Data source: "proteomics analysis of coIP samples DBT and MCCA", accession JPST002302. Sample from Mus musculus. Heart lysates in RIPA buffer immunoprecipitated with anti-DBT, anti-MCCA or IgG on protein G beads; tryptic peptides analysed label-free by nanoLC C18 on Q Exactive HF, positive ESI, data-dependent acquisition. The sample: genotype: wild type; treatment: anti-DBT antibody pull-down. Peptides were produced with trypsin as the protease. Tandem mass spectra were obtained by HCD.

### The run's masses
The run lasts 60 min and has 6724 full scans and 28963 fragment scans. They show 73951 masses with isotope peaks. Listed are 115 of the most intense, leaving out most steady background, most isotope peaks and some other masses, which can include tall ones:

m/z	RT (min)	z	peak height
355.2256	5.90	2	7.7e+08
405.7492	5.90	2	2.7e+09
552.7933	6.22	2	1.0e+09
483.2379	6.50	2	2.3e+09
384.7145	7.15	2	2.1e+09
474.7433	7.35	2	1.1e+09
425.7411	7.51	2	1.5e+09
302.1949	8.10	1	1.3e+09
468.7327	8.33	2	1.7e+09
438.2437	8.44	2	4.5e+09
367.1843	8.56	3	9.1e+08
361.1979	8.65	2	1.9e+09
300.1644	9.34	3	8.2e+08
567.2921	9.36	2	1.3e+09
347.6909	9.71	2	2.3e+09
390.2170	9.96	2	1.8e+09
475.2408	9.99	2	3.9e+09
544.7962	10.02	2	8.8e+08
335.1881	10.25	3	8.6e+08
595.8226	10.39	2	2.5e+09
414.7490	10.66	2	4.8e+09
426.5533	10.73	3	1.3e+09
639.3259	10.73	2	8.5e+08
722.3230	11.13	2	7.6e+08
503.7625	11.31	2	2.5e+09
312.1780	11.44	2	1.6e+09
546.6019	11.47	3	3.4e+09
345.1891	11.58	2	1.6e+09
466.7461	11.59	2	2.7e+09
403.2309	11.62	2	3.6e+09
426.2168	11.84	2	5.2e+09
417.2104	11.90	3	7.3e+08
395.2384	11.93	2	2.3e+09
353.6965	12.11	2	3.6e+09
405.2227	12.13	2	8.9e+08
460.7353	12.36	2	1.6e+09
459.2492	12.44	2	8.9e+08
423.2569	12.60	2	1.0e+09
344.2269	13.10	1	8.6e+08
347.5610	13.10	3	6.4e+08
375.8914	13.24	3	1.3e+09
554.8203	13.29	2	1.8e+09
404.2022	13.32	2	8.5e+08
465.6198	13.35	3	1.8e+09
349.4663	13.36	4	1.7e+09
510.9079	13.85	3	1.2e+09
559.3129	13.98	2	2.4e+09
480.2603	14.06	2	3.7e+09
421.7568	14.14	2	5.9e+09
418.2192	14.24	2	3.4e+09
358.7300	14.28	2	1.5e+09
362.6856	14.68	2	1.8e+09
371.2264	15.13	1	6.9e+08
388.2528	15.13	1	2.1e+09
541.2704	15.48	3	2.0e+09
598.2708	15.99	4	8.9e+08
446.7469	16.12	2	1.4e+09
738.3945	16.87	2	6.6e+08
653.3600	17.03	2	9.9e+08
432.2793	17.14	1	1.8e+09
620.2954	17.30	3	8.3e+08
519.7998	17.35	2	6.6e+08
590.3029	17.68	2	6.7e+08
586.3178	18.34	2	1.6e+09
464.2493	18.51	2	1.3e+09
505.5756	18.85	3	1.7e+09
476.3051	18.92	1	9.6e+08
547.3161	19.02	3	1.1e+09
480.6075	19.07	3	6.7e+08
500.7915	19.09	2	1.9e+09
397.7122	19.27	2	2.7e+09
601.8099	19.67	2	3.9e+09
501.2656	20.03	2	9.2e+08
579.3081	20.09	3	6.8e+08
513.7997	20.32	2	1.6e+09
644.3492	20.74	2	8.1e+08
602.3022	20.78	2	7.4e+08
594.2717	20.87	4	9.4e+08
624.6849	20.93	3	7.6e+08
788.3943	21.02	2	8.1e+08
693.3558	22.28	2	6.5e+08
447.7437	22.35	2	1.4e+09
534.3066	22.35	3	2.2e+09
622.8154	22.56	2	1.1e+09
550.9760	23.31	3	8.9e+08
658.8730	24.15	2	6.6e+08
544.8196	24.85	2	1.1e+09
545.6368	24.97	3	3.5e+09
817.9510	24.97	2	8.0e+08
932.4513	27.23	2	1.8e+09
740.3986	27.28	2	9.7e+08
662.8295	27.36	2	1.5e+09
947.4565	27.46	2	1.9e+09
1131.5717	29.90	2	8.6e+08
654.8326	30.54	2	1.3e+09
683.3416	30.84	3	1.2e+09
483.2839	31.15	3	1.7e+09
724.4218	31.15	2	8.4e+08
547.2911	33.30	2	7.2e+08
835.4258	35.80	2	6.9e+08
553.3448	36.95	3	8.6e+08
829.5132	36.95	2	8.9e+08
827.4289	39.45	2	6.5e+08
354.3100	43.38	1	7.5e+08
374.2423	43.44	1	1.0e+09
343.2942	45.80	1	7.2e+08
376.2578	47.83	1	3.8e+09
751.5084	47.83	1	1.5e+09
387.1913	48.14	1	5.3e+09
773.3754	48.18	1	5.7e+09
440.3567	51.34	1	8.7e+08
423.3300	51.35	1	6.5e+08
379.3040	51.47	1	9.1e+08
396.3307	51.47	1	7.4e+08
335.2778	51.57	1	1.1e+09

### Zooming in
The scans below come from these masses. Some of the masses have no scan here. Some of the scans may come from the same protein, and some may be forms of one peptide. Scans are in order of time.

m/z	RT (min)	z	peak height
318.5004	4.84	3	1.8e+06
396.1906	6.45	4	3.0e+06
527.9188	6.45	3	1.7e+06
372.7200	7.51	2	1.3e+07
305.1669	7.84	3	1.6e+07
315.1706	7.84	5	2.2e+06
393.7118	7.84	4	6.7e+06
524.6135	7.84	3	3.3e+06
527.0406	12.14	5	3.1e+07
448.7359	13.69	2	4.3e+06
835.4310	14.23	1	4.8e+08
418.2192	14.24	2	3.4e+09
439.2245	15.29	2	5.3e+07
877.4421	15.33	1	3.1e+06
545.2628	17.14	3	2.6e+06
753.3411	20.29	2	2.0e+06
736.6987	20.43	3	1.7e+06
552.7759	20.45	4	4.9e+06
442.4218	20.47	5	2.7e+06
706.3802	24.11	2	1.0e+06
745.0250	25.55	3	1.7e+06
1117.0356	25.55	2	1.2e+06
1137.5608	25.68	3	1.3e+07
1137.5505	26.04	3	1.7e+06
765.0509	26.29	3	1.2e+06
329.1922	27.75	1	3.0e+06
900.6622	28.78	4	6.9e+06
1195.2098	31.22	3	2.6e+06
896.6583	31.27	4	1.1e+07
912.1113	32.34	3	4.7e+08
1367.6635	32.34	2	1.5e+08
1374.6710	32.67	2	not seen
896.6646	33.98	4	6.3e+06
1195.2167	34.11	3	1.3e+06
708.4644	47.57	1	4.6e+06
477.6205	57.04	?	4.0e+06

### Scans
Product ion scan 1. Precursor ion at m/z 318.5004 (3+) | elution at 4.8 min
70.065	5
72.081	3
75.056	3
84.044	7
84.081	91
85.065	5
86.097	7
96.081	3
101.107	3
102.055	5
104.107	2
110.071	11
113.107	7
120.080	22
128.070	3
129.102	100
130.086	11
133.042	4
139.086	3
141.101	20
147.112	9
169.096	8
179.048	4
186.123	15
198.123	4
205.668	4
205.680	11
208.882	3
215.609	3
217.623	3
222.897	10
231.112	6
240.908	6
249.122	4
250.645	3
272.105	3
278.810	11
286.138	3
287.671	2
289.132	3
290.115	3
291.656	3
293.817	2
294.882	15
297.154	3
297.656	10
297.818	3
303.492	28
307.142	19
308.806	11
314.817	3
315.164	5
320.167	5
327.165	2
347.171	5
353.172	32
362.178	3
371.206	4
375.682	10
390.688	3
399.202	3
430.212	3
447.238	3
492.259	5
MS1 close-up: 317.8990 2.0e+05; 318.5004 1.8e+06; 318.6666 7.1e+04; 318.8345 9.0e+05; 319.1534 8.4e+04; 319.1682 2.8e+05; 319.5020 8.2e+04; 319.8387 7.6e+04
Interpretation: GKEFK(cam)C(cam)K 0.90
From: Immunoglobulin heavy constant gamma 2A (Ighg2a, P01865) (or a close relative)
Fragment assignments: 84.044: Imm-E-H2O, 84.081: Imm-K-NH3, 101.107: Imm-K, 102.055: Imm-E, 120.080: Imm-F, 129.102: y1-H2O, 130.086: y1-NH3, 133.042: Imm-C(cam), 147.112: y1, 169.096: b2-NH3, 186.123: b2, 289.132: y2-H2O, 290.115: y2-NH3, 297.154: b3-H2O, 307.142: y2, 315.164: b3, 320.167: y4^2+, 375.682: y5-H2O^2+, 492.259: y3

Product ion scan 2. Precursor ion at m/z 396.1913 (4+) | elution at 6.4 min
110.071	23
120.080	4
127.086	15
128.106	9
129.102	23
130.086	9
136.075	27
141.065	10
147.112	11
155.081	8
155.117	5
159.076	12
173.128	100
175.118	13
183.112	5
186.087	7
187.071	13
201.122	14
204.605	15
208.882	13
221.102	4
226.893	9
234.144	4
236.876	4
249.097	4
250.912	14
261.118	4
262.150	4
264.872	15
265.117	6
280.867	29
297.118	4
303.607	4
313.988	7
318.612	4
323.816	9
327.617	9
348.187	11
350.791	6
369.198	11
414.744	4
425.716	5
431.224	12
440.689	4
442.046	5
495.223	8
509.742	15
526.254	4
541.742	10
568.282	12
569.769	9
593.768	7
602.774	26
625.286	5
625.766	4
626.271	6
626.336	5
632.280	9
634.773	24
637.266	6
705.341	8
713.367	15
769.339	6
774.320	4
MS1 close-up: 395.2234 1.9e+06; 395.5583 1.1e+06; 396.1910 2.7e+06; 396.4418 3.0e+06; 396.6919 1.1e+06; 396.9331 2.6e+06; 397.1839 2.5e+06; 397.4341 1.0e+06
Interpretation: LSIGEGQQHHM(ox)GGSK 0.99
From: Fibrinogen gamma chain (Fgg, Q8VCM7)
Fragment assignments: 110.071: Imm-H, 129.102: y1-H2O, 130.086: y1-NH3, 147.112: y1, 173.128: a2, 183.112: b2-H2O, 201.122: b2, 234.144: y2, 348.187: y4, 431.224: y5-CH4SO, 440.689: y8-NH3^2+, 495.223: y5, 509.742: y10-CH4SO^2+, 541.742: y10^2+, 568.282: y6-CH4SO, 602.774: y12-CH4SO^2+, 625.766: y12-H2O^2+, 626.271: y12-H2O^2+ 13C, 632.280: y6, 634.773: y12^2+, 705.341: y7-CH4SO, 769.339: y7

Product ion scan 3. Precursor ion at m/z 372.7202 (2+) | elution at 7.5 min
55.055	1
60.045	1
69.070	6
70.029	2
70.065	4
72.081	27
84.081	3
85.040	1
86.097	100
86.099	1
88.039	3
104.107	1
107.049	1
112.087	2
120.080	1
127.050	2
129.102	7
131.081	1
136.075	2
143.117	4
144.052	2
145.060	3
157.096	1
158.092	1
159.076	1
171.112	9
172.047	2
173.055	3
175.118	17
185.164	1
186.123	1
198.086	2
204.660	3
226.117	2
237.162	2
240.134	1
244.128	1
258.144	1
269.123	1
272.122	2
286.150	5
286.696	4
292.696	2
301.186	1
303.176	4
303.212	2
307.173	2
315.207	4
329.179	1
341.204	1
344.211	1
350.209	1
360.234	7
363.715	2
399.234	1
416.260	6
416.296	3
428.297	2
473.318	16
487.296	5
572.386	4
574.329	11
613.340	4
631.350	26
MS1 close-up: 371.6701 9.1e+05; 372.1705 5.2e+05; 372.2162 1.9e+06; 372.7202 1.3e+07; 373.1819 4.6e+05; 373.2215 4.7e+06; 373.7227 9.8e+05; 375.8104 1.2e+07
Interpretation: IGSAIQR 0.99
From: Protein cereblon (Crbn, Q8C7D2)
Fragment assignments: 60.045: Imm-S, 86.097: Imm-L/I, 112.087: Imm-R-NH3, 127.050: int. GS-H2O, 131.081: int. SA-CO, 143.117: a2, 145.060: int. GS, 158.092: y1-NH3, 159.076: int. SA, 171.112: b2, 175.118: y1, 240.134: b3-H2O, 258.144: b3, 286.150: y2-NH3, 301.186: a4, 303.176: y2, 307.173: y6-H2O^2+, 329.179: b4, 363.715: prec-H2O^2+, 399.234: y3-NH3, 416.260: y3, 487.296: y4, 574.329: y5, 613.340: y6-H2O, 631.350: y6

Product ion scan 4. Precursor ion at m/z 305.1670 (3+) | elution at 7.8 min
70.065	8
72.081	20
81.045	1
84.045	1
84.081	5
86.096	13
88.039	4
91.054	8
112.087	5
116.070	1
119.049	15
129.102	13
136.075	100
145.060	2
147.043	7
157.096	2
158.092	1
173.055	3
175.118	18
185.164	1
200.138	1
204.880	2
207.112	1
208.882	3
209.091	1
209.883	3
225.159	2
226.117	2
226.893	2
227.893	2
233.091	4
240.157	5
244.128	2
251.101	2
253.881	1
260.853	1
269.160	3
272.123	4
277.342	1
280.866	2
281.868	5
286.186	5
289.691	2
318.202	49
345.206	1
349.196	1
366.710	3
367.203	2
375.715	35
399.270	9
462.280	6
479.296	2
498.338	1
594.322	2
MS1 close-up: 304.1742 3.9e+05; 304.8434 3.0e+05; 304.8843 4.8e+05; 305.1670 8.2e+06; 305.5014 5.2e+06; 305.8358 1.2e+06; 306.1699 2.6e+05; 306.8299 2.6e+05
Interpretation: YDRKGFK 0.80; or another sequence or form 0.20
From: Isoform 2 of Unconventional myosin-Ih (Myo1h, Q9D6A1-2) (or a close relative), if the peptide is right
Fragment assignments: 84.081: Imm-K-NH3, 88.039: Imm-D, 112.087: Imm-R-NH3, 129.102: y1-H2O, 136.075: Imm-Y, 240.157: y4^2+, 251.101: a2, 318.202: y5^2+, 366.710: y6-H2O^2+, 367.203: y6-NH3^2+, 375.715: y6^2+, 479.296: y4

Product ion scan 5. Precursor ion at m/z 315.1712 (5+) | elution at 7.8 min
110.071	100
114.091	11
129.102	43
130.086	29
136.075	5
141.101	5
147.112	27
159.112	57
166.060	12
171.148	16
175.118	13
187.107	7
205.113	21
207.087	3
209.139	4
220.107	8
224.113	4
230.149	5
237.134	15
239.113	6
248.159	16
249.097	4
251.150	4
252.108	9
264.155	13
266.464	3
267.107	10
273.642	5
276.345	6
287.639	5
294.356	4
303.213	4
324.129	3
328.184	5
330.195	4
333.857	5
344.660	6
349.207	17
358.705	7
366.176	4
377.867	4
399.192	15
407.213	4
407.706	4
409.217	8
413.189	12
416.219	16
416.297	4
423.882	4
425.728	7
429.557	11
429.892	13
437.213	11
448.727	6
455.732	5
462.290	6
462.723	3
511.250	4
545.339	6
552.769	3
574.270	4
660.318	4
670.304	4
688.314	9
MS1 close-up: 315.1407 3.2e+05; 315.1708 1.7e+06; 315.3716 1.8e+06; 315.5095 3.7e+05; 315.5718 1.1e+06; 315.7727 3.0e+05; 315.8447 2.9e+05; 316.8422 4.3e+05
Interpretation: SVVHEGLHNHLTTK 0.99
From: a variant or close relative of Immunoglobulin heavy constant gamma 2A (Ighg2a, P01865)
Fragment assignments: 110.071: Imm-H, 129.102: y1-H2O, 130.086: y1-NH3, 147.112: y1, 159.112: a2, 187.107: b2, 209.139: int. VH-CO, 224.113: int. HN-CO, 230.149: y2-H2O, 237.134: int. VH, 239.113: int. HE-CO, 248.159: y2, 249.097: int. HE-H2O, 251.150: int. LH, 252.108: int. HN, 267.107: int. HE, 324.129: int. HEG, 349.207: y3, 366.176: int. VHE, 425.728: y7^2+, 429.557: y11^3+, 429.892: y11^3+ 13C, 437.213: int. HEGL, 462.290: y4

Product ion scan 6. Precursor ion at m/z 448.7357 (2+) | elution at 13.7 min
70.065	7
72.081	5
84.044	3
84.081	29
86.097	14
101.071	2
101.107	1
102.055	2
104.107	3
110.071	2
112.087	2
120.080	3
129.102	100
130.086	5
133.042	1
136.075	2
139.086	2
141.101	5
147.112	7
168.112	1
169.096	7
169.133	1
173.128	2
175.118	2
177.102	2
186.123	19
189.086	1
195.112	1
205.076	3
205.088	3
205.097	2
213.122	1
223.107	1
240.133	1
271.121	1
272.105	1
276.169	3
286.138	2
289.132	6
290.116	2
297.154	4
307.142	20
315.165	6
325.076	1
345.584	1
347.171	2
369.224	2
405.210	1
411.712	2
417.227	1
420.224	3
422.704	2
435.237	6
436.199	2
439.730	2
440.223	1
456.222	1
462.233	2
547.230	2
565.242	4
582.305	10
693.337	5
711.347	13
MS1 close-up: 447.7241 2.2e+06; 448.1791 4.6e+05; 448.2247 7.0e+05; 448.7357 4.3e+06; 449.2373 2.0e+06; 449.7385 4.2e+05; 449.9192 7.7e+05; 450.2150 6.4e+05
Against scan 1, this peptide measures about 57.02 Da lighter. Shared peaks include scan 1's b2, b3, y1 and y2. Moved by the same mass: scan 1's y3 to 435.237.
Interpretation: GKEFKC(cam)K 0.99
From: Immunoglobulin heavy constant gamma 2A (Ighg2a, P01865) (or a close relative)
Fragment assignments: 84.044: Imm-E-H2O, 84.081: Imm-K-NH3, 101.107: Imm-K, 102.055: Imm-E, 120.080: Imm-F, 129.102: y1-H2O, 130.086: y1-NH3, 133.042: Imm-C(cam), 147.112: y1, 168.112: b2-H2O, 169.096: b2-NH3, 186.123: b2, 223.107: b4-NH3^2+, 289.132: y2-H2O, 290.116: y2-NH3, 297.154: b3-H2O, 307.142: y2, 315.165: b3, 347.171: y5-H2O^2+, 405.210: int. KEF, 411.712: y6-NH3^2+, 417.227: y3-H2O, 420.224: y6^2+, 435.237: y3, 436.199: int. FKC(cam), 439.730: prec-H2O^2+, 440.223: prec-NH3^2+, 462.233: b4, 565.242: int. EFKC(cam), 582.305: y4, 693.337: y5-H2O, 711.347: y5

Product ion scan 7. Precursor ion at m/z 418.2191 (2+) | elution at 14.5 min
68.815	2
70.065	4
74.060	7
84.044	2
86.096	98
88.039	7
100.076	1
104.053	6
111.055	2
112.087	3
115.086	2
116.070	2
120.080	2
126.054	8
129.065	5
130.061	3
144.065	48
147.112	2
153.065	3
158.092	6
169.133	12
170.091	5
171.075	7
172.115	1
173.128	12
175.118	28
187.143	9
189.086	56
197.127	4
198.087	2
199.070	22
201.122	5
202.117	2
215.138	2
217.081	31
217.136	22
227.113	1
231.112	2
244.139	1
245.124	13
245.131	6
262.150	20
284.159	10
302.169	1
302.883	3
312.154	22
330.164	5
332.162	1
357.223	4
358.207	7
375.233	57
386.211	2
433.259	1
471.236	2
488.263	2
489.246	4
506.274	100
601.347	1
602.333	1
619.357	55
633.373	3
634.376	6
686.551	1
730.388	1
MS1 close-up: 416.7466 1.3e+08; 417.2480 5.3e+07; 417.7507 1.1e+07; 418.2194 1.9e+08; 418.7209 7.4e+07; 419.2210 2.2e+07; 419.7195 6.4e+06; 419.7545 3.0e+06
Interpretation: DTLMISR 0.99
Fragment assignments: 74.060: Imm-T, 86.096: Imm-L/I, 88.039: a1, 104.053: Imm-M, 112.087: Imm-R-NH3, 158.092: y1-NH3, 173.128: int. IS-CO, 175.118: y1, 187.143: int. TL-CO, 189.086: a2, 197.127: int. TL-H2O, 199.070: b2-H2O, 201.122: int. IS, 215.138: int. TL, 217.081: b2, 217.136: int. LM-CO, 244.139: y2-H2O, 245.124: y2-NH3, 245.131: int. LM, 262.150: y2, 302.169: a3, 312.154: b3-H2O, 330.164: b3, 332.162: int. MIS, 357.223: y3-H2O, 358.207: y3-NH3, 375.233: y3, 488.263: y4-H2O, 489.246: y4-NH3, 506.274: y4, 601.347: y5-H2O, 602.333: y5-NH3, 619.357: y5

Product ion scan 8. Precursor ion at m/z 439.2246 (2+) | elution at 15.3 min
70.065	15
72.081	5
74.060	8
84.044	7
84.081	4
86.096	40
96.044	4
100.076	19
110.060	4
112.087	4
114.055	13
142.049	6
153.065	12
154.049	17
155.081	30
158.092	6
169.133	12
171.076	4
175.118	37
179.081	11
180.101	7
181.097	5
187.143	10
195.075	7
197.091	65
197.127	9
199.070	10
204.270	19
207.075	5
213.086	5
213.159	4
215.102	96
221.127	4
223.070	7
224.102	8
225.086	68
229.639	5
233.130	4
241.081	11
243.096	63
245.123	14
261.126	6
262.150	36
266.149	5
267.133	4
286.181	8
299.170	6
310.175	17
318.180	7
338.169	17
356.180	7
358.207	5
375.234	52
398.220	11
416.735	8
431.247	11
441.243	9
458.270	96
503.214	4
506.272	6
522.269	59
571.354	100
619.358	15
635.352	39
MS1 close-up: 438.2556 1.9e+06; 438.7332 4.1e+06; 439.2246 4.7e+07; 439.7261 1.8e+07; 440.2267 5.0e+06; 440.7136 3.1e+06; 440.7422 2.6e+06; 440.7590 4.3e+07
Compared with scan 7, the neutral mass is about 42.01 Da heavier. Recurring here: that scan's y1, y2 and y3.
Interpretation: (+26)-DTLM(ox)ISR 0.85; or another sequence or form 0.15
Fragment assignments: 74.060: Imm-T, 86.096: Imm-L/I, 112.087: Imm-R-NH3, 114.055: a1, 142.049: b1, 158.092: y1-NH3, 175.118: y1, 215.102: a2, 225.086: b2-H2O, 233.130: int. LM(ox)-CO, 243.096: b2, 245.123: y2-NH3, 261.126: int. LM(ox), 262.150: y2, 286.181: y5-CH4SO^2+, 318.180: y5^2+, 338.169: b3-H2O, 356.180: b3, 358.207: y3-NH3, 375.234: y3, 458.270: y4-CH4SO, 503.214: b4, 522.269: y4, 571.354: y5-CH4SO, 635.352: y5

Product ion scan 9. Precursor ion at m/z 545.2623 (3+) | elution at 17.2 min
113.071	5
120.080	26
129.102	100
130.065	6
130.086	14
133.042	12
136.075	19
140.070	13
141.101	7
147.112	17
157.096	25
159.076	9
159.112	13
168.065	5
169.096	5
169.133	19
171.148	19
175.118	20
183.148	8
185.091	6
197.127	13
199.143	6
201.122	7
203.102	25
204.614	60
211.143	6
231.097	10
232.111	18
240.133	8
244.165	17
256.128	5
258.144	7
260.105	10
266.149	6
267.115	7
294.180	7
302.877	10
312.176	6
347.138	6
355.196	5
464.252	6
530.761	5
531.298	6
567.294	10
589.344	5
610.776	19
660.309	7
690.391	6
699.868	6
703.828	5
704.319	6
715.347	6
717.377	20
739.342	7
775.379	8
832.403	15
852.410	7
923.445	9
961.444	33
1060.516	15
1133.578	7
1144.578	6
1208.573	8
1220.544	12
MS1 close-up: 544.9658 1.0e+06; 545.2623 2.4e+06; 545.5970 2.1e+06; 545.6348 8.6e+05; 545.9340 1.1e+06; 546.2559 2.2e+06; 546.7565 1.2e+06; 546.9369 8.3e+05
Interpretation: GVASVC(cam)VEDWNNRK 0.99
From: Immunoglobulin heavy constant mu (Ighm, P01872)
Fragment assignments: 129.102: a2, 130.086: y1-NH3, 133.042: Imm-C(cam), 147.112: y1, 157.096: b2, 240.133: int. VAS-H2O, 258.144: int. VAS, 347.138: int. SVC(cam), 530.761: y8^2+, 531.298: y4, 610.776: y9^2+, 660.309: y10^2+, 703.828: y11^2+, 717.377: y5, 739.342: y12^2+, 832.403: y6, 961.444: y7, 1060.516: y8, 1220.544: y9

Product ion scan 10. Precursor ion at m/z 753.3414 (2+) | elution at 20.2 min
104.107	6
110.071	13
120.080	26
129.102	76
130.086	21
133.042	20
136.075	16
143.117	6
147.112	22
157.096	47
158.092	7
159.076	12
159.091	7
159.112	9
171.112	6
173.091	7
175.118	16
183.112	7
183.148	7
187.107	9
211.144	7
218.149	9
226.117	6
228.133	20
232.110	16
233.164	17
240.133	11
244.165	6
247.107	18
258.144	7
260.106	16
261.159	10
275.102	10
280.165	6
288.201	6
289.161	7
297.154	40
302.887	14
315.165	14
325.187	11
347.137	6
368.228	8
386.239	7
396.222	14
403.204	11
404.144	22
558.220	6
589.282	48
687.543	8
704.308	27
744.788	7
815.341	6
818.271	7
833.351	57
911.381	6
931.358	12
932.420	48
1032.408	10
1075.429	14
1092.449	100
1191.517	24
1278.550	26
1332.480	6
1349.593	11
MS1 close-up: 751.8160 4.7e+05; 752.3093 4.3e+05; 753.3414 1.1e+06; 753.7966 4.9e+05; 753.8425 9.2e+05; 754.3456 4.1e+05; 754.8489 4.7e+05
Relative to scan 9, the neutral mass is about 128.10 Da lighter. Shared peaks include scan 9's b2. Moved by the same mass: that scan's y4 to 403.204 (y3 here), y5 to 589.282 (y4 here), y6 to 704.308 (y5 here), y7 to 833.351 (y6 here), y8 to 932.420 (y7 here).
Interpretation: GVASVC(cam)VEDWNNR 0.99
From: Immunoglobulin heavy constant mu (Ighm, P01872)
Fragment assignments: 129.102: a2, 133.042: Imm-C(cam), 143.117: int. VA-CO, 157.096: b2, 158.092: y1-NH3, 159.076: int. AS, 159.091: Imm-W, 159.112: int. SV-CO, 171.112: int. VA, 175.118: y1, 187.107: int. SV, 228.133: b3, 232.110: int. VC(cam)-CO, 240.133: int. VAS-H2O, 258.144: int. VAS, 260.106: int. VC(cam), 289.161: y2, 297.154: b4-H2O, 315.165: b4, 347.137: int. SVC(cam), 396.222: b5-H2O, 403.204: y3, 589.282: y4, 704.308: y5, 815.341: y6-H2O, 833.351: y6, 932.420: y7, 1075.429: y8-NH3, 1092.449: y8, 1191.517: y9, 1278.550: y10, 1349.593: y11

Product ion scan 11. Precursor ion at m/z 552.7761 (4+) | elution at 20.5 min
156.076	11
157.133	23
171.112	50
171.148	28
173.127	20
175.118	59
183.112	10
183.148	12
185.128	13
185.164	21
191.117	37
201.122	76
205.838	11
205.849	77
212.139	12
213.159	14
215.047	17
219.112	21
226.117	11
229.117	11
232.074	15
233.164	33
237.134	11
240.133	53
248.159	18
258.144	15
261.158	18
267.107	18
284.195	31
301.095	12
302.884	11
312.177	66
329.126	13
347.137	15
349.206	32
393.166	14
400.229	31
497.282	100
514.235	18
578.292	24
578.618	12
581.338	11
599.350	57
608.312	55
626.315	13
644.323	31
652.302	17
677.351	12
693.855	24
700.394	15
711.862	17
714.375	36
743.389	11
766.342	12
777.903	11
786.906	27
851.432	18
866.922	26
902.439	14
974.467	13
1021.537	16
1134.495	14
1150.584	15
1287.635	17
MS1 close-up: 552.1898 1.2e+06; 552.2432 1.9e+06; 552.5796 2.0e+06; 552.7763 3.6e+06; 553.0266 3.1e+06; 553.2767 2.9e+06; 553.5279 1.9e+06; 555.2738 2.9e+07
Interpretation: GSLFAC(cam)SVVHEGLHN(deam)HLTTK 0.99
From: a variant or close relative of Immunoglobulin heavy constant gamma 2A (Ighg2a, P01865)
Fragment assignments: 240.133: b3-H2O, 248.159: y2, 258.144: b3, 329.126: int. C(cam)SV-H2O, 347.137: int. C(cam)SV, 349.206: y3, 581.338: y5-H2O, 599.350: y5, 644.323: y11^2+, 693.855: y12^2+, 714.375: y6, 743.389: y13^2+, 777.903: y14-H2O^2+, 786.906: y14^2+, 851.432: y7, 866.922: y15^2+, 902.439: y16^2+, 1021.537: y9, 1150.584: y10, 1287.635: y11

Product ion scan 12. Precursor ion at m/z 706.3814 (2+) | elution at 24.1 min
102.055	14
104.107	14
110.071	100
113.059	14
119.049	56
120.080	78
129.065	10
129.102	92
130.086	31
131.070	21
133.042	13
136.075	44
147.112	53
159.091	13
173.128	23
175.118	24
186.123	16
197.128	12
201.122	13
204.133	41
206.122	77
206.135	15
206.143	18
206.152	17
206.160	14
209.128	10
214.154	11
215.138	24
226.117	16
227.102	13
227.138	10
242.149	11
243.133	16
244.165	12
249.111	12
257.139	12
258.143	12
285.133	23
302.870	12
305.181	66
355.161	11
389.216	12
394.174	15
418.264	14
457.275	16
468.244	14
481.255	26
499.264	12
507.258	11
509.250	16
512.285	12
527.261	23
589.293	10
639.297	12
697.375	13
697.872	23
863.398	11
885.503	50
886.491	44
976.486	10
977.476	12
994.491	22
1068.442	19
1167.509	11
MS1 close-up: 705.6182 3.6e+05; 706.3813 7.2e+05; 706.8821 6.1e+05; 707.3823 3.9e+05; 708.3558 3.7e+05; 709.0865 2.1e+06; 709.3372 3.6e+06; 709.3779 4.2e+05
Interpretation: Q(deam)LFHPEQLITGK 0.30; or QLFHPEQ(deam)LITGK 0.15; or another sequence or form 0.55
From: Tubulin alpha-1A chain (Tuba1a, P68369) (or a close relative), if the peptide is right
Fragment assignments, assuming the first: 102.055: a1, 110.071: Imm-H, 120.080: Imm-F, 129.102: y1-H2O, 130.086: y1-NH3, 147.112: y1, 186.123: y2-H2O, 204.133: y2, 214.154: int. QL-CO, 215.138: a2, 227.102: int. PE, 242.149: int. QL, 243.133: b2, 257.139: int. FH-CO, 285.133: int. FH, 305.181: y3, 355.161: int. PEQ, 418.264: y4, 468.244: int. PEQL, 499.264: a4, 509.250: b4-H2O, 527.261: b4, 697.375: prec-H2O^2+, 697.872: prec-NH3^2+, 863.398: b7-H2O, 885.503: y8, 976.486: b8-H2O, 977.476: b8-NH3, 994.491: b8

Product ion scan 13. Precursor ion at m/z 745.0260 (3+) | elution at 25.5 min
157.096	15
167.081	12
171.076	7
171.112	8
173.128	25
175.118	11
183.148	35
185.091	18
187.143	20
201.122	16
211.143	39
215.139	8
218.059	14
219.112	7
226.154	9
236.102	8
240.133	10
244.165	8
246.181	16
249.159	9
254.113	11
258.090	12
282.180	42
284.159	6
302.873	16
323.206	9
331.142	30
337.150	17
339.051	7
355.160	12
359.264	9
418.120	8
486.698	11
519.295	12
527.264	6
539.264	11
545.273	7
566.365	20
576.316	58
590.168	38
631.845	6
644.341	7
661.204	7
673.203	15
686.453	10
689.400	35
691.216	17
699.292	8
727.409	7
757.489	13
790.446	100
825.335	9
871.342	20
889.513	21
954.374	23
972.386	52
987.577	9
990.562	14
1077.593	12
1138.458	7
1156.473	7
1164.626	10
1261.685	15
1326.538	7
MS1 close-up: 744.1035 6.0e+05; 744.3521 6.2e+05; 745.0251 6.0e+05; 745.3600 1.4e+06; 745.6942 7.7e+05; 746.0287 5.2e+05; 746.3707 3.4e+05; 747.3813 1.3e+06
Interpretation: PLAPC(cam)C(cam)GDTPSSTVTLGC(cam)LVK 0.99
Fragment assignments: 157.096: int. PS-CO, 167.081: int. PS-H2O, 171.112: int. LG, 173.128: int. TV-CO, 183.148: a2, 185.091: int. PS, 187.143: int. TL-CO, 201.122: int. TV, 211.143: b2, 215.139: int. TL, 218.059: int. C(cam)G, 246.181: y2, 258.090: int. PC(cam), 282.180: b3, 331.142: int. LGC(cam), 359.264: y3, 418.120: int. PC(cam)C(cam), 519.295: y4, 539.264: b5, 576.316: y5, 590.168: int. PC(cam)C(cam)GD, 689.400: y6, 691.216: int. PC(cam)C(cam)GDT, 699.292: b6, 790.446: y7, 871.342: b8, 889.513: y8, 954.374: b9-H2O, 972.386: b9, 990.562: y9, 1077.593: y10, 1138.458: b11-H2O, 1156.473: b11, 1164.626: y11, 1261.685: y12, 1326.538: b13-H2O

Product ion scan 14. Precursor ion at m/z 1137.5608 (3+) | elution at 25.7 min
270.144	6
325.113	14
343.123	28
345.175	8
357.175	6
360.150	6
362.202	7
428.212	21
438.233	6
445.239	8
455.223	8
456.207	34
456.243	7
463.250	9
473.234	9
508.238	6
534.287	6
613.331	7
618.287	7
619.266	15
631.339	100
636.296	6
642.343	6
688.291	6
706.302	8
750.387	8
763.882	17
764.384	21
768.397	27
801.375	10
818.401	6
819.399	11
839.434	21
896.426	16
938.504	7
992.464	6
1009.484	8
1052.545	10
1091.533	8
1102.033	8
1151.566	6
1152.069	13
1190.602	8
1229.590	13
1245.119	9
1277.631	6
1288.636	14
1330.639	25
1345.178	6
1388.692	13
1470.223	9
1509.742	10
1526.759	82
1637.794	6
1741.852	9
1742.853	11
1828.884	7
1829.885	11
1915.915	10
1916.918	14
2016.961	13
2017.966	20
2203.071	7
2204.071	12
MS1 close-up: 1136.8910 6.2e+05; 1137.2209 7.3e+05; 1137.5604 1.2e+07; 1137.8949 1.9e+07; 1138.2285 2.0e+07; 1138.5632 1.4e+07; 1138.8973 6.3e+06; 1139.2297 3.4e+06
Interpretation: DLQASLLSTGPNASNISDGQDNFTLAGPPPRTR 0.35; or another sequence or form 0.65
Fragment assignments: 357.175: b3, 428.212: b4, 1741.852: y16, 1742.853: y16 13C, 1828.884: y17, 1829.885: y17 13C

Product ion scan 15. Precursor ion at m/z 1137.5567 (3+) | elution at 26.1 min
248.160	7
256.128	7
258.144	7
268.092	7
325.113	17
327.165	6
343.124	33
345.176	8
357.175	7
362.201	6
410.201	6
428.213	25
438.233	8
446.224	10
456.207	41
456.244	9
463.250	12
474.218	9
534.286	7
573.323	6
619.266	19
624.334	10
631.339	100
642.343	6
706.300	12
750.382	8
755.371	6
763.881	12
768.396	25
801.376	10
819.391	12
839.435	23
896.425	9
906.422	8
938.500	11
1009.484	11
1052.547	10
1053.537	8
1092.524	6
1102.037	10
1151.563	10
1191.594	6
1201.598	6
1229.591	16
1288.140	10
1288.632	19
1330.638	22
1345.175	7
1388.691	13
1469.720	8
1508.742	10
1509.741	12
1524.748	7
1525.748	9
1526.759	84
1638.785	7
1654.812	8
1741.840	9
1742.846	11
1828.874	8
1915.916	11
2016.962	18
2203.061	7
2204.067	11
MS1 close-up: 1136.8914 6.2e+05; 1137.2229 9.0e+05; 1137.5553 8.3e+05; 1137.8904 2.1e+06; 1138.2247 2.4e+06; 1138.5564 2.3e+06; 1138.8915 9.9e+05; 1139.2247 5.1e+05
Interpretation: no confident match

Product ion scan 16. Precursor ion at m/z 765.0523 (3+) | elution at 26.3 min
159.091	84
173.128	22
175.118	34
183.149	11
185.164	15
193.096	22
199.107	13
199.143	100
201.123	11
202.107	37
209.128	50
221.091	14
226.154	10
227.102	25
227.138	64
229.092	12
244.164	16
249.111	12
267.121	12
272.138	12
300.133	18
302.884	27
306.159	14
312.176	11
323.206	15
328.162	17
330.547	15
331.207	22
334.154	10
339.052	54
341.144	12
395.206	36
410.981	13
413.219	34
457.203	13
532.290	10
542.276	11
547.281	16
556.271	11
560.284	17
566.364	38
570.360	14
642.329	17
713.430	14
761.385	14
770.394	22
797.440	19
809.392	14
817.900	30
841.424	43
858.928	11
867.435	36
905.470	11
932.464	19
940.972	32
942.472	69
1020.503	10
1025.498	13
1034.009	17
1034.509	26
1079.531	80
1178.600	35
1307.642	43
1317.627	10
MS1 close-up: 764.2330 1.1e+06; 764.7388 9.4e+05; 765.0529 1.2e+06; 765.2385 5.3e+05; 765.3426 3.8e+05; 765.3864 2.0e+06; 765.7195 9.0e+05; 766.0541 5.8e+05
Interpretation: (+26)-ISWFVNNVEVHTAQTQTHR 0.80; or another sequence or form 0.20
From: Immunoglobulin heavy constant gamma 2A (Ighg2a, P01865) (or a close relative), if the peptide is right
Fragment assignments: 159.091: Imm-W, 175.118: y1, 199.143: a2, 209.128: b2-H2O, 227.138: b2, 229.092: int. NN, 306.159: int. WF-CO, 312.176: y2, 328.162: int. VNN, 334.154: int. WF, 395.206: b3-H2O, 413.219: b3, 457.203: int. NNVE, 532.290: a4, 542.276: b4-H2O, 560.284: b4, 642.329: y5, 770.394: y6, 809.392: y14-NH3^2+, 817.900: y14^2+, 841.424: y7, 858.928: y15-NH3^2+, 867.435: y15^2+, 940.972: b16^2+, 942.472: y8, 1025.498: y17-NH3^2+, 1034.009: y17^2+, 1034.509: y17^2+ 13C, 1079.531: y9, 1178.600: y10, 1307.642: y11

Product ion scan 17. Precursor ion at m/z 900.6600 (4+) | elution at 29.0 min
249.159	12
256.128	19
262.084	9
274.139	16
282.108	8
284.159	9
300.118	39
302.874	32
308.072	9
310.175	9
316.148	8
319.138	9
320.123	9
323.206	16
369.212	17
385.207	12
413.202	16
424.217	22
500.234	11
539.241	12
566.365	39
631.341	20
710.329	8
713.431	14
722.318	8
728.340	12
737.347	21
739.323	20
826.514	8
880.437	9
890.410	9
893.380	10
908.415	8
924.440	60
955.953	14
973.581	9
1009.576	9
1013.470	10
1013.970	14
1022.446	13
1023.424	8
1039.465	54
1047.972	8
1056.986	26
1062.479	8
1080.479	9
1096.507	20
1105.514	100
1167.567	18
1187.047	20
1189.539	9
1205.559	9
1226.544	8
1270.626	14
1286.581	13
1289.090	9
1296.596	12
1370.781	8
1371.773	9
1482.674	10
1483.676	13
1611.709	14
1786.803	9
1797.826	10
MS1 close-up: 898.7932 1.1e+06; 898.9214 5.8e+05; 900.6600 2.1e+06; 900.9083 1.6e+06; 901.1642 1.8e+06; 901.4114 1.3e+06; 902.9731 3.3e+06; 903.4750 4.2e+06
Interpretation: SVSLTC(cam)M(ox)INGFYPSDISVEWEKN(deam)GKAEDNYK with an M+1 precursor 0.55; or SVSLTC(cam)M(ox)IN(deam)GFYPSDISVEWEKN(deam)GKAEDNYK 0.30
Fragment assignments, assuming the first: 256.128: b3-H2O, 262.084: int. TC(cam), 274.139: b3, 282.108: int. PSD-H2O, 300.118: int. PSD, 308.072: int. C(cam)M(ox), 310.175: y2, 316.148: int. SDI, 319.138: int. NGF, 369.212: b4-H2O, 413.202: int. PSDI, 424.217: y3, 500.234: int. PSDIS, 539.241: y4, 737.347: y19^3+, 739.323: y6, 890.410: b8-H2O, 908.415: b8, 924.440: y8, 955.953: y16^2+, 1013.470: y17^2+, 1013.970: y17^2+ 13C, 1022.446: b9, 1039.465: y9, 1047.972: y18-H2O^2+, 1056.986: y18^2+, 1096.507: y19-H2O^2+, 1105.514: y19^2+, 1167.567: y10, 1187.047: y20^2+, 1226.544: b11, 1289.090: y22^2+, 1296.596: y11, 1482.674: y12, 1483.676: y12 13C, 1611.709: y13, 1797.826: y15

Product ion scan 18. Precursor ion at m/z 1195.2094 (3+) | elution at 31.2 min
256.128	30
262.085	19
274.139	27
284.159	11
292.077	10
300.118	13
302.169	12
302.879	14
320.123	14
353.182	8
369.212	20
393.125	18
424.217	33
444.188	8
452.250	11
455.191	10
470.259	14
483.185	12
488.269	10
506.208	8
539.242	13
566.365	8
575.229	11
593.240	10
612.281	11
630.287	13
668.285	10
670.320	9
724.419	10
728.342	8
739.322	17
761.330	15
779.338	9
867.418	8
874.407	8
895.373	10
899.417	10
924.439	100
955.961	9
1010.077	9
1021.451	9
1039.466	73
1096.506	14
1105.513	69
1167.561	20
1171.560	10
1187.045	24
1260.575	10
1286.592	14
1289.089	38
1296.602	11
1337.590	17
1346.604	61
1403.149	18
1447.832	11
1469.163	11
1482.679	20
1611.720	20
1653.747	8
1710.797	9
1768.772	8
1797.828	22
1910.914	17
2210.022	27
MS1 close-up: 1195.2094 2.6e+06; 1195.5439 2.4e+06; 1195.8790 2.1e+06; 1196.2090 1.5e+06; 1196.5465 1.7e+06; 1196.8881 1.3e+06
Interpretation: SVSLTC(cam)MIN(deam)GFYPSDISVEWEKN(deam)GKAEDNYK 0.99
Fragment assignments: 256.128: b3-H2O, 262.085: int. TC(cam), 274.139: b3, 284.159: int. SLT-H2O, 292.077: int. C(cam)M, 300.118: int. PSD, 302.169: int. SLT, 320.123: int. N(deam)GF, 369.212: b4-H2O, 393.125: int. TC(cam)M, 424.217: y3, 470.259: b5-H2O, 483.185: int. N(deam)GFY, 488.269: b5, 506.208: int. LTC(cam)M, 539.242: y4, 630.287: b6-H2O, 668.285: y5, 739.322: y6, 761.330: b7-H2O, 779.338: b7, 867.418: y7, 874.407: b8-H2O, 899.417: y15^2+, 924.439: y8, 955.961: y16^2+, 1021.451: y9-H2O, 1039.466: y9, 1096.506: y19-H2O^2+, 1105.513: y19^2+, 1167.561: y10, 1187.045: y20^2+, 1260.575: y21^2+, 1289.089: y22^2+, 1296.602: y11, 1337.590: y23-H2O^2+, 1346.604: y23^2+, 1403.149: y24^2+, 1482.679: y12, 1611.720: y13, 1710.797: y14, 1768.772: b16-H2O, 1797.828: y15, 1910.914: y16, 2210.022: y19

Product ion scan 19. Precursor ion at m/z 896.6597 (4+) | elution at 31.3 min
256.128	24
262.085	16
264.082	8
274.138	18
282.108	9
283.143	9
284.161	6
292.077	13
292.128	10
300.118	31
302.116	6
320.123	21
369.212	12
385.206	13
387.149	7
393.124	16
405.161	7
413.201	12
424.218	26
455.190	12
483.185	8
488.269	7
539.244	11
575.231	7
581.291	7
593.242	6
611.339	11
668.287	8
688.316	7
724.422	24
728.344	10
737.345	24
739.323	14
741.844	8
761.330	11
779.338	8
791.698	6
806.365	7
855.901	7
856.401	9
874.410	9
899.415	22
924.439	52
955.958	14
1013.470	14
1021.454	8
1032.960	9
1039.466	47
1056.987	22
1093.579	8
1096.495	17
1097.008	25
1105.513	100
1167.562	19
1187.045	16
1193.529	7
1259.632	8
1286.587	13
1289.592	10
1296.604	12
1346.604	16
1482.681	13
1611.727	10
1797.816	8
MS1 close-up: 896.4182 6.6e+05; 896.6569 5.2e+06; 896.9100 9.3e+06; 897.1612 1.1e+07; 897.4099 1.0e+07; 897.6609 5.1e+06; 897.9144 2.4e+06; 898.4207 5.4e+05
The same neutral mass as scan 18, at another charge and at about the same time. The peaks in common include that scan's y12, y13, y15, y15^2+, y16^2+, y19^2+, y20^2+ and y23^2+.
Interpretation: SVSLTC(cam)MIN(deam)GFYPSDISVEWEKN(deam)GKAEDNYK 0.85; or another sequence or form 0.15
Fragment assignments: 256.128: b3-H2O, 262.085: int. TC(cam), 264.082: int. C(cam)M-CO, 274.138: b3, 282.108: int. PSD-H2O, 292.077: int. C(cam)M, 300.118: int. PSD, 320.123: int. N(deam)GF, 369.212: b4-H2O, 393.124: int. TC(cam)M, 405.161: int. C(cam)MI, 413.201: int. PSDI, 424.218: y3, 483.185: int. N(deam)GFY, 488.269: b5, 539.244: y4, 668.287: y5, 737.345: y19^3+, 739.323: y6, 741.844: y12^2+, 761.330: b7-H2O, 779.338: b7, 791.698: y20^3+, 806.365: y13^2+, 855.901: y14^2+, 856.401: y14^2+ 13C, 874.410: b8-H2O, 899.415: y15^2+, 924.439: y8, 955.958: y16^2+, 1013.470: y17^2+, 1021.454: y9-H2O, 1039.466: y9, 1056.987: y18^2+, 1097.008: y19-NH3^2+, 1105.513: y19^2+, 1167.562: y10, 1187.045: y20^2+, 1193.529: b11-H2O, 1296.604: y11, 1346.604: y23^2+, 1482.681: y12, 1611.727: y13, 1797.816: y15

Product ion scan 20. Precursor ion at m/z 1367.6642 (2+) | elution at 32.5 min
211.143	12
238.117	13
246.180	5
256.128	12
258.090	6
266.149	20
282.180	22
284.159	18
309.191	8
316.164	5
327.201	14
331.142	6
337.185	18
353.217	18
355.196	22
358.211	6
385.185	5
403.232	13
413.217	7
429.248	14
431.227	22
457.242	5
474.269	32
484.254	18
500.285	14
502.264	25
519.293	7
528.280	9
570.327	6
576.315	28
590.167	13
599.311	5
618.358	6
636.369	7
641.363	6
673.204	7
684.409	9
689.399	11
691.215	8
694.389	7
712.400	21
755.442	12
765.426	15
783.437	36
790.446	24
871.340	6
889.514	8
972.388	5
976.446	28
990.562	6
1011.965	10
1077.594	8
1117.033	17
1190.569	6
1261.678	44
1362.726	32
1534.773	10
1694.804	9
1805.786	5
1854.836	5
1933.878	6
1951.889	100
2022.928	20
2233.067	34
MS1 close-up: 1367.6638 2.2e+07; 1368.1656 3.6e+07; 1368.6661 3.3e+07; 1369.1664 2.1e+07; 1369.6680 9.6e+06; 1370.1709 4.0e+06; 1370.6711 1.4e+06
Against scan 13, this peptide measures about 501.26 Da heavier. The peaks in common include scan 13's y4, y5, y6, y7, y8, y9, y10 and y12. Moved by the same mass: that scan's b2 to 712.400 (b7 here), b3 to 783.437 (b8 here).
Interpretation: APSVFPLAPC(cam)C(cam)GDTPSSTVTLGC(cam)LVK 0.99
Fragment assignments: 211.143: int. PL, 238.117: b3-H2O, 246.180: y2, 256.128: b3, 258.090: int. PC(cam), 266.149: int. PSV-H2O, 282.180: int. PLA, 284.159: int. PSV, 327.201: a4, 331.142: int. LGC(cam), 337.185: b4-H2O, 355.196: b4, 358.211: int. FPL, 429.248: int. FPLA, 431.227: int. PSVF, 474.269: a5, 484.254: b5-H2O, 502.264: b5, 519.293: y4, 528.280: int. PSVFP, 576.315: y5, 590.167: int. PC(cam)C(cam)GD, 599.311: b6, 641.363: int. PSVFPL, 684.409: a7, 689.399: y6, 691.215: int. PC(cam)C(cam)GDT, 694.389: b7-H2O, 712.400: b7, 755.442: a8, 765.426: b8-H2O, 783.437: b8, 790.446: y7, 889.514: y8, 976.446: y18^2+, 990.562: y9, 1011.965: y19^2+, 1077.594: y10, 1117.033: y21^2+, 1190.569: y22^2+, 1261.678: y12, 1362.726: y13, 1534.773: y15, 1694.804: y16, 1854.836: y17, 1933.878: y18-H2O, 1951.889: y18, 2022.928: y19, 2233.067: y21

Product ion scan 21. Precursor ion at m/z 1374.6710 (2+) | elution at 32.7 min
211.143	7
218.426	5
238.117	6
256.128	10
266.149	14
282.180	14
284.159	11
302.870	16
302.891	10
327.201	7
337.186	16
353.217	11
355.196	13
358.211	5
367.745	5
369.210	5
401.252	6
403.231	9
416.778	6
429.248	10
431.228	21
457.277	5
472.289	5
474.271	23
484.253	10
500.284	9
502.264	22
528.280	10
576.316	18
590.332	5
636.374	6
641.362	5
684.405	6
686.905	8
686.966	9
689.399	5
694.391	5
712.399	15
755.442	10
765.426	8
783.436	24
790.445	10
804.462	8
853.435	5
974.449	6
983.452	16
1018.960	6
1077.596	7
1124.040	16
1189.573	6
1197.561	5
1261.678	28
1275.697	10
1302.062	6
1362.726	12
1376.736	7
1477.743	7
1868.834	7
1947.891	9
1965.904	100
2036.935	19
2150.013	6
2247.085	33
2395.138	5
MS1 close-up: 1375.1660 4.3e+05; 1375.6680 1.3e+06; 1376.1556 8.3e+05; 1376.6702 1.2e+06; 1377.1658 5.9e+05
Relative to scan 20, the neutral mass is about 14.01 Da heavier. Shared peaks include scan 20's b7, b8, y5, y6, y7, y10, y12 and y13. Shifted by that mass, divided by the ion's charge: that scan's y17 to 1868.834, y18 to 1965.904, y18^2+ to 983.452, y19 to 2036.935, y21 to 2247.085.
Interpretation: APSVFPLAPC(pam)C(cam)GDTPSSTVTLGC(cam)LVK 0.70; or another sequence or form 0.30
Fragment assignments: 211.143: int. PL, 238.117: b3-H2O, 256.128: b3, 266.149: int. PSV-H2O, 282.180: int. PLA, 284.159: int. PSV, 327.201: a4, 337.186: b4-H2O, 355.196: b4, 358.211: int. FPL, 429.248: int. FPLA, 431.228: int. PSVF, 457.277: int. VFPL, 474.271: a5, 484.253: b5-H2O, 502.264: b5, 528.280: int. PSVFP, 576.316: y5, 641.362: int. PSVFPL, 684.405: a7, 689.399: y6, 694.391: b7-H2O, 712.399: b7, 755.442: a8, 765.426: b8-H2O, 783.436: b8, 790.445: y7, 974.449: y18-H2O^2+, 983.452: y18^2+, 1077.596: y10, 1124.040: y21^2+, 1197.561: y22^2+, 1261.678: y12, 1362.726: y13, 1477.743: y14, 1868.834: y17, 1947.891: y18-H2O, 1965.904: y18, 2036.935: y19, 2150.013: y20, 2247.085: y21

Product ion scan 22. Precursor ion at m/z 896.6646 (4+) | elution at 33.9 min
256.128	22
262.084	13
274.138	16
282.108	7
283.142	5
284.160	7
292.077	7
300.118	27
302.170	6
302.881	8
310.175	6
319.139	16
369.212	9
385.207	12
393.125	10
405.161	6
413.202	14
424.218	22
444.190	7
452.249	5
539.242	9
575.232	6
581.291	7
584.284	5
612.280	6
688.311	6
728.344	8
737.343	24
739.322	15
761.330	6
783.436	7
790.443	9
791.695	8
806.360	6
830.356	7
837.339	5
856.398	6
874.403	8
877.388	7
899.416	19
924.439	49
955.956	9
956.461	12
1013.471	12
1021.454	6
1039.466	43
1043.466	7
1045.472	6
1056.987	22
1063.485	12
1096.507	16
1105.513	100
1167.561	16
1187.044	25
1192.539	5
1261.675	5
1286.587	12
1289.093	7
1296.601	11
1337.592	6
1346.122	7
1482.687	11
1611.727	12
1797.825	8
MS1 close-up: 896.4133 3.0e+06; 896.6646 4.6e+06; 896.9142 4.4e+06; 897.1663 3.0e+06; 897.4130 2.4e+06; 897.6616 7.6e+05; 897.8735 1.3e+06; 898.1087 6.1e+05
Interpretation: SVSLTC(cam)MINGFYPSDISVEWEKN(deam)GKAEDNYK with an M+1 precursor 0.90
Fragment assignments: 256.128: b3-H2O, 262.084: int. TC(cam), 274.138: b3, 282.108: int. PSD-H2O, 284.160: int. SLT-H2O, 292.077: int. C(cam)M, 300.118: int. PSD, 302.170: int. SLT, 310.175: y2, 319.139: int. NGF, 369.212: b4-H2O, 393.125: int. TC(cam)M, 405.161: int. C(cam)MI, 413.202: int. PSDI, 424.218: y3, 539.242: y4, 584.284: y10^2+, 737.343: y19^3+, 739.322: y6, 761.330: b7-H2O, 791.695: y20^3+, 806.360: y13^2+, 899.416: y15^2+, 924.439: y8, 955.956: y16^2+, 956.461: y16^2+ 13C, 1013.471: y17^2+, 1021.454: y9-H2O, 1039.466: y9, 1045.472: b10-H2O, 1056.987: y18^2+, 1063.485: b10, 1096.507: y19-H2O^2+, 1105.513: y19^2+, 1167.561: y10, 1187.044: y20^2+, 1192.539: b11-H2O, 1289.093: y22^2+, 1296.601: y11, 1337.592: y23-NH3^2+, 1482.687: y12, 1611.727: y13, 1797.825: y15

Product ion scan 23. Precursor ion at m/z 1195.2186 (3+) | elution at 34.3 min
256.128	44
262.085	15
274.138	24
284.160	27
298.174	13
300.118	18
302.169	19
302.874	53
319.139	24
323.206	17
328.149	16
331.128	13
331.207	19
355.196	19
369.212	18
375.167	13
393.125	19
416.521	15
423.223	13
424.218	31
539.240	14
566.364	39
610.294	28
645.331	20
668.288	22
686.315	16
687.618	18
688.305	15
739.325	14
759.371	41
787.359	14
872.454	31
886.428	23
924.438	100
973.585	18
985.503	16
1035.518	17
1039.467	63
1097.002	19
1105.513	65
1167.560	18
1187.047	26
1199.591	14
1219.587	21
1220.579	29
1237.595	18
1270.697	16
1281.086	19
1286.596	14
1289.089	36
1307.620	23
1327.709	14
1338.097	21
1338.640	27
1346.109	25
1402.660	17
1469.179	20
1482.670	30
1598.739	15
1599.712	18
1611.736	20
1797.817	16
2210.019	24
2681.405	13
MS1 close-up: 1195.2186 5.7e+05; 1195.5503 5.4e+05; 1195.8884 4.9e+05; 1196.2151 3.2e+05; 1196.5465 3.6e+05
Interpretation: SVSLTC(cam)MINGFYPSDISVEWEKN(deam)GKAEDNYK with an M+1 precursor 0.90
Fragment assignments: 256.128: b3-H2O, 262.085: int. TC(cam), 274.138: b3, 284.160: int. SLT-H2O, 300.118: int. PSD, 302.169: int. SLT, 319.139: int. NGF, 369.212: b4-H2O, 375.167: int. LTC(cam), 393.125: int. TC(cam)M, 424.218: y3, 539.240: y4, 668.288: y5, 739.325: y6, 924.438: y8, 1039.467: y9, 1097.002: y19-NH3^2+, 1105.513: y19^2+, 1167.560: y10, 1187.047: y20^2+, 1289.089: y22^2+, 1346.109: y23^2+, 1402.660: y24^2+, 1482.670: y12, 1611.736: y13, 1797.817: y15, 2210.019: y19

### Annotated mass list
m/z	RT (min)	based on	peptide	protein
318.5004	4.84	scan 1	GKEFK(cam)C(cam)K	Ighg2a (or a close relative)
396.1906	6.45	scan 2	LSIGEGQQHHM(ox)GGSK	Fgg
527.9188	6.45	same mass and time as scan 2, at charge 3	LSIGEGQQHHM(ox)GGSK	Fgg
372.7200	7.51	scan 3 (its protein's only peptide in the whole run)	IGSAIQR	Crbn (rests on one peptide)
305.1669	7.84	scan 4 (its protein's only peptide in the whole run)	YDRKGFK (uncertain)	Myo1h (or a close relative), if the peptide is right (rests on one peptide)
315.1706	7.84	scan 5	SVVHEGLHNHLTTK	a variant or close relative of Ighg2a
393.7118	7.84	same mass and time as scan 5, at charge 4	SVVHEGLHNHLTTK	a variant or close relative of Ighg2a
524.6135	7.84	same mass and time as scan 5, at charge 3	SVVHEGLHNHLTTK	a variant or close relative of Ighg2a
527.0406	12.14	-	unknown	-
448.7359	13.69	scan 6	GKEFKC(cam)K	Ighg2a (or a close relative)
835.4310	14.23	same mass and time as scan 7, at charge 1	DTLMISR	-
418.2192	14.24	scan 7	DTLMISR	-
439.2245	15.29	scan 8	(+26)-DTLM(ox)ISR	-
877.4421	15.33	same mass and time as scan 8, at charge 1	(+26)-DTLM(ox)ISR	-
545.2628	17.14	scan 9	GVASVC(cam)VEDWNNRK	Ighm
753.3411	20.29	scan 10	GVASVC(cam)VEDWNNR	Ighm
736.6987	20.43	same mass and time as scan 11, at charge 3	GSLFAC(cam)SVVHEGLHN(deam)HLTTK	a variant or close relative of Ighg2a
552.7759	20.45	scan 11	GSLFAC(cam)SVVHEGLHN(deam)HLTTK	a variant or close relative of Ighg2a
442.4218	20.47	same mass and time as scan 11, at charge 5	GSLFAC(cam)SVVHEGLHN(deam)HLTTK	a variant or close relative of Ighg2a
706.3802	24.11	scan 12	Q(deam)LFHPEQLITGK (only a guess)	Tuba1a (or a close relative), if the peptide is right
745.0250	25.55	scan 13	PLAPC(cam)C(cam)GDTPSSTVTLGC(cam)LVK	-
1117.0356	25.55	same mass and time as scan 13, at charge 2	PLAPC(cam)C(cam)GDTPSSTVTLGC(cam)LVK	-
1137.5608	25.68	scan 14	DLQASLLSTGPNASNISDGQDNFTLAGPPPRTR (only a guess)	-
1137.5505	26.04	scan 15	unknown	-
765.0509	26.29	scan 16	(+26)-ISWFVNNVEVHTAQTQTHR (uncertain)	Ighg2a (or a close relative), if the peptide is right
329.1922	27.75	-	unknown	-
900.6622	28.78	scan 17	SVSLTC(cam)M(ox)INGFYPSDISVEWEKN(deam)GKAEDNYK with an M+1 precursor (uncertain)	-
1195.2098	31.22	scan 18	SVSLTC(cam)MIN(deam)GFYPSDISVEWEKN(deam)GKAEDNYK	-
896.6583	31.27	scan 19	SVSLTC(cam)MIN(deam)GFYPSDISVEWEKN(deam)GKAEDNYK	-
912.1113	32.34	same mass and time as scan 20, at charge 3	APSVFPLAPC(cam)C(cam)GDTPSSTVTLGC(cam)LVK	-
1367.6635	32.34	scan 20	APSVFPLAPC(cam)C(cam)GDTPSSTVTLGC(cam)LVK	-
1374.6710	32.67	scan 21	APSVFPLAPC(pam)C(cam)GDTPSSTVTLGC(cam)LVK (uncertain)	-
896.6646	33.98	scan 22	SVSLTC(cam)MINGFYPSDISVEWEKN(deam)GKAEDNYK with an M+1 precursor	-
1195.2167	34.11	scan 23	SVSLTC(cam)MINGFYPSDISVEWEKN(deam)GKAEDNYK with an M+1 precursor	-
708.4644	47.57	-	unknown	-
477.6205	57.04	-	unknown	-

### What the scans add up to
- Scans 1, 5, 6 and 11: 3 peptides of Immunoglobulin heavy constant gamma 2A (Ighg2a, P01865) or of its close relatives. Scan 16 may belong here too.
- Scans 9 and 10: 2 peptides of Immunoglobulin heavy constant mu (Ighm, P01872). These scans cover residues 287-300 of its 454 residues.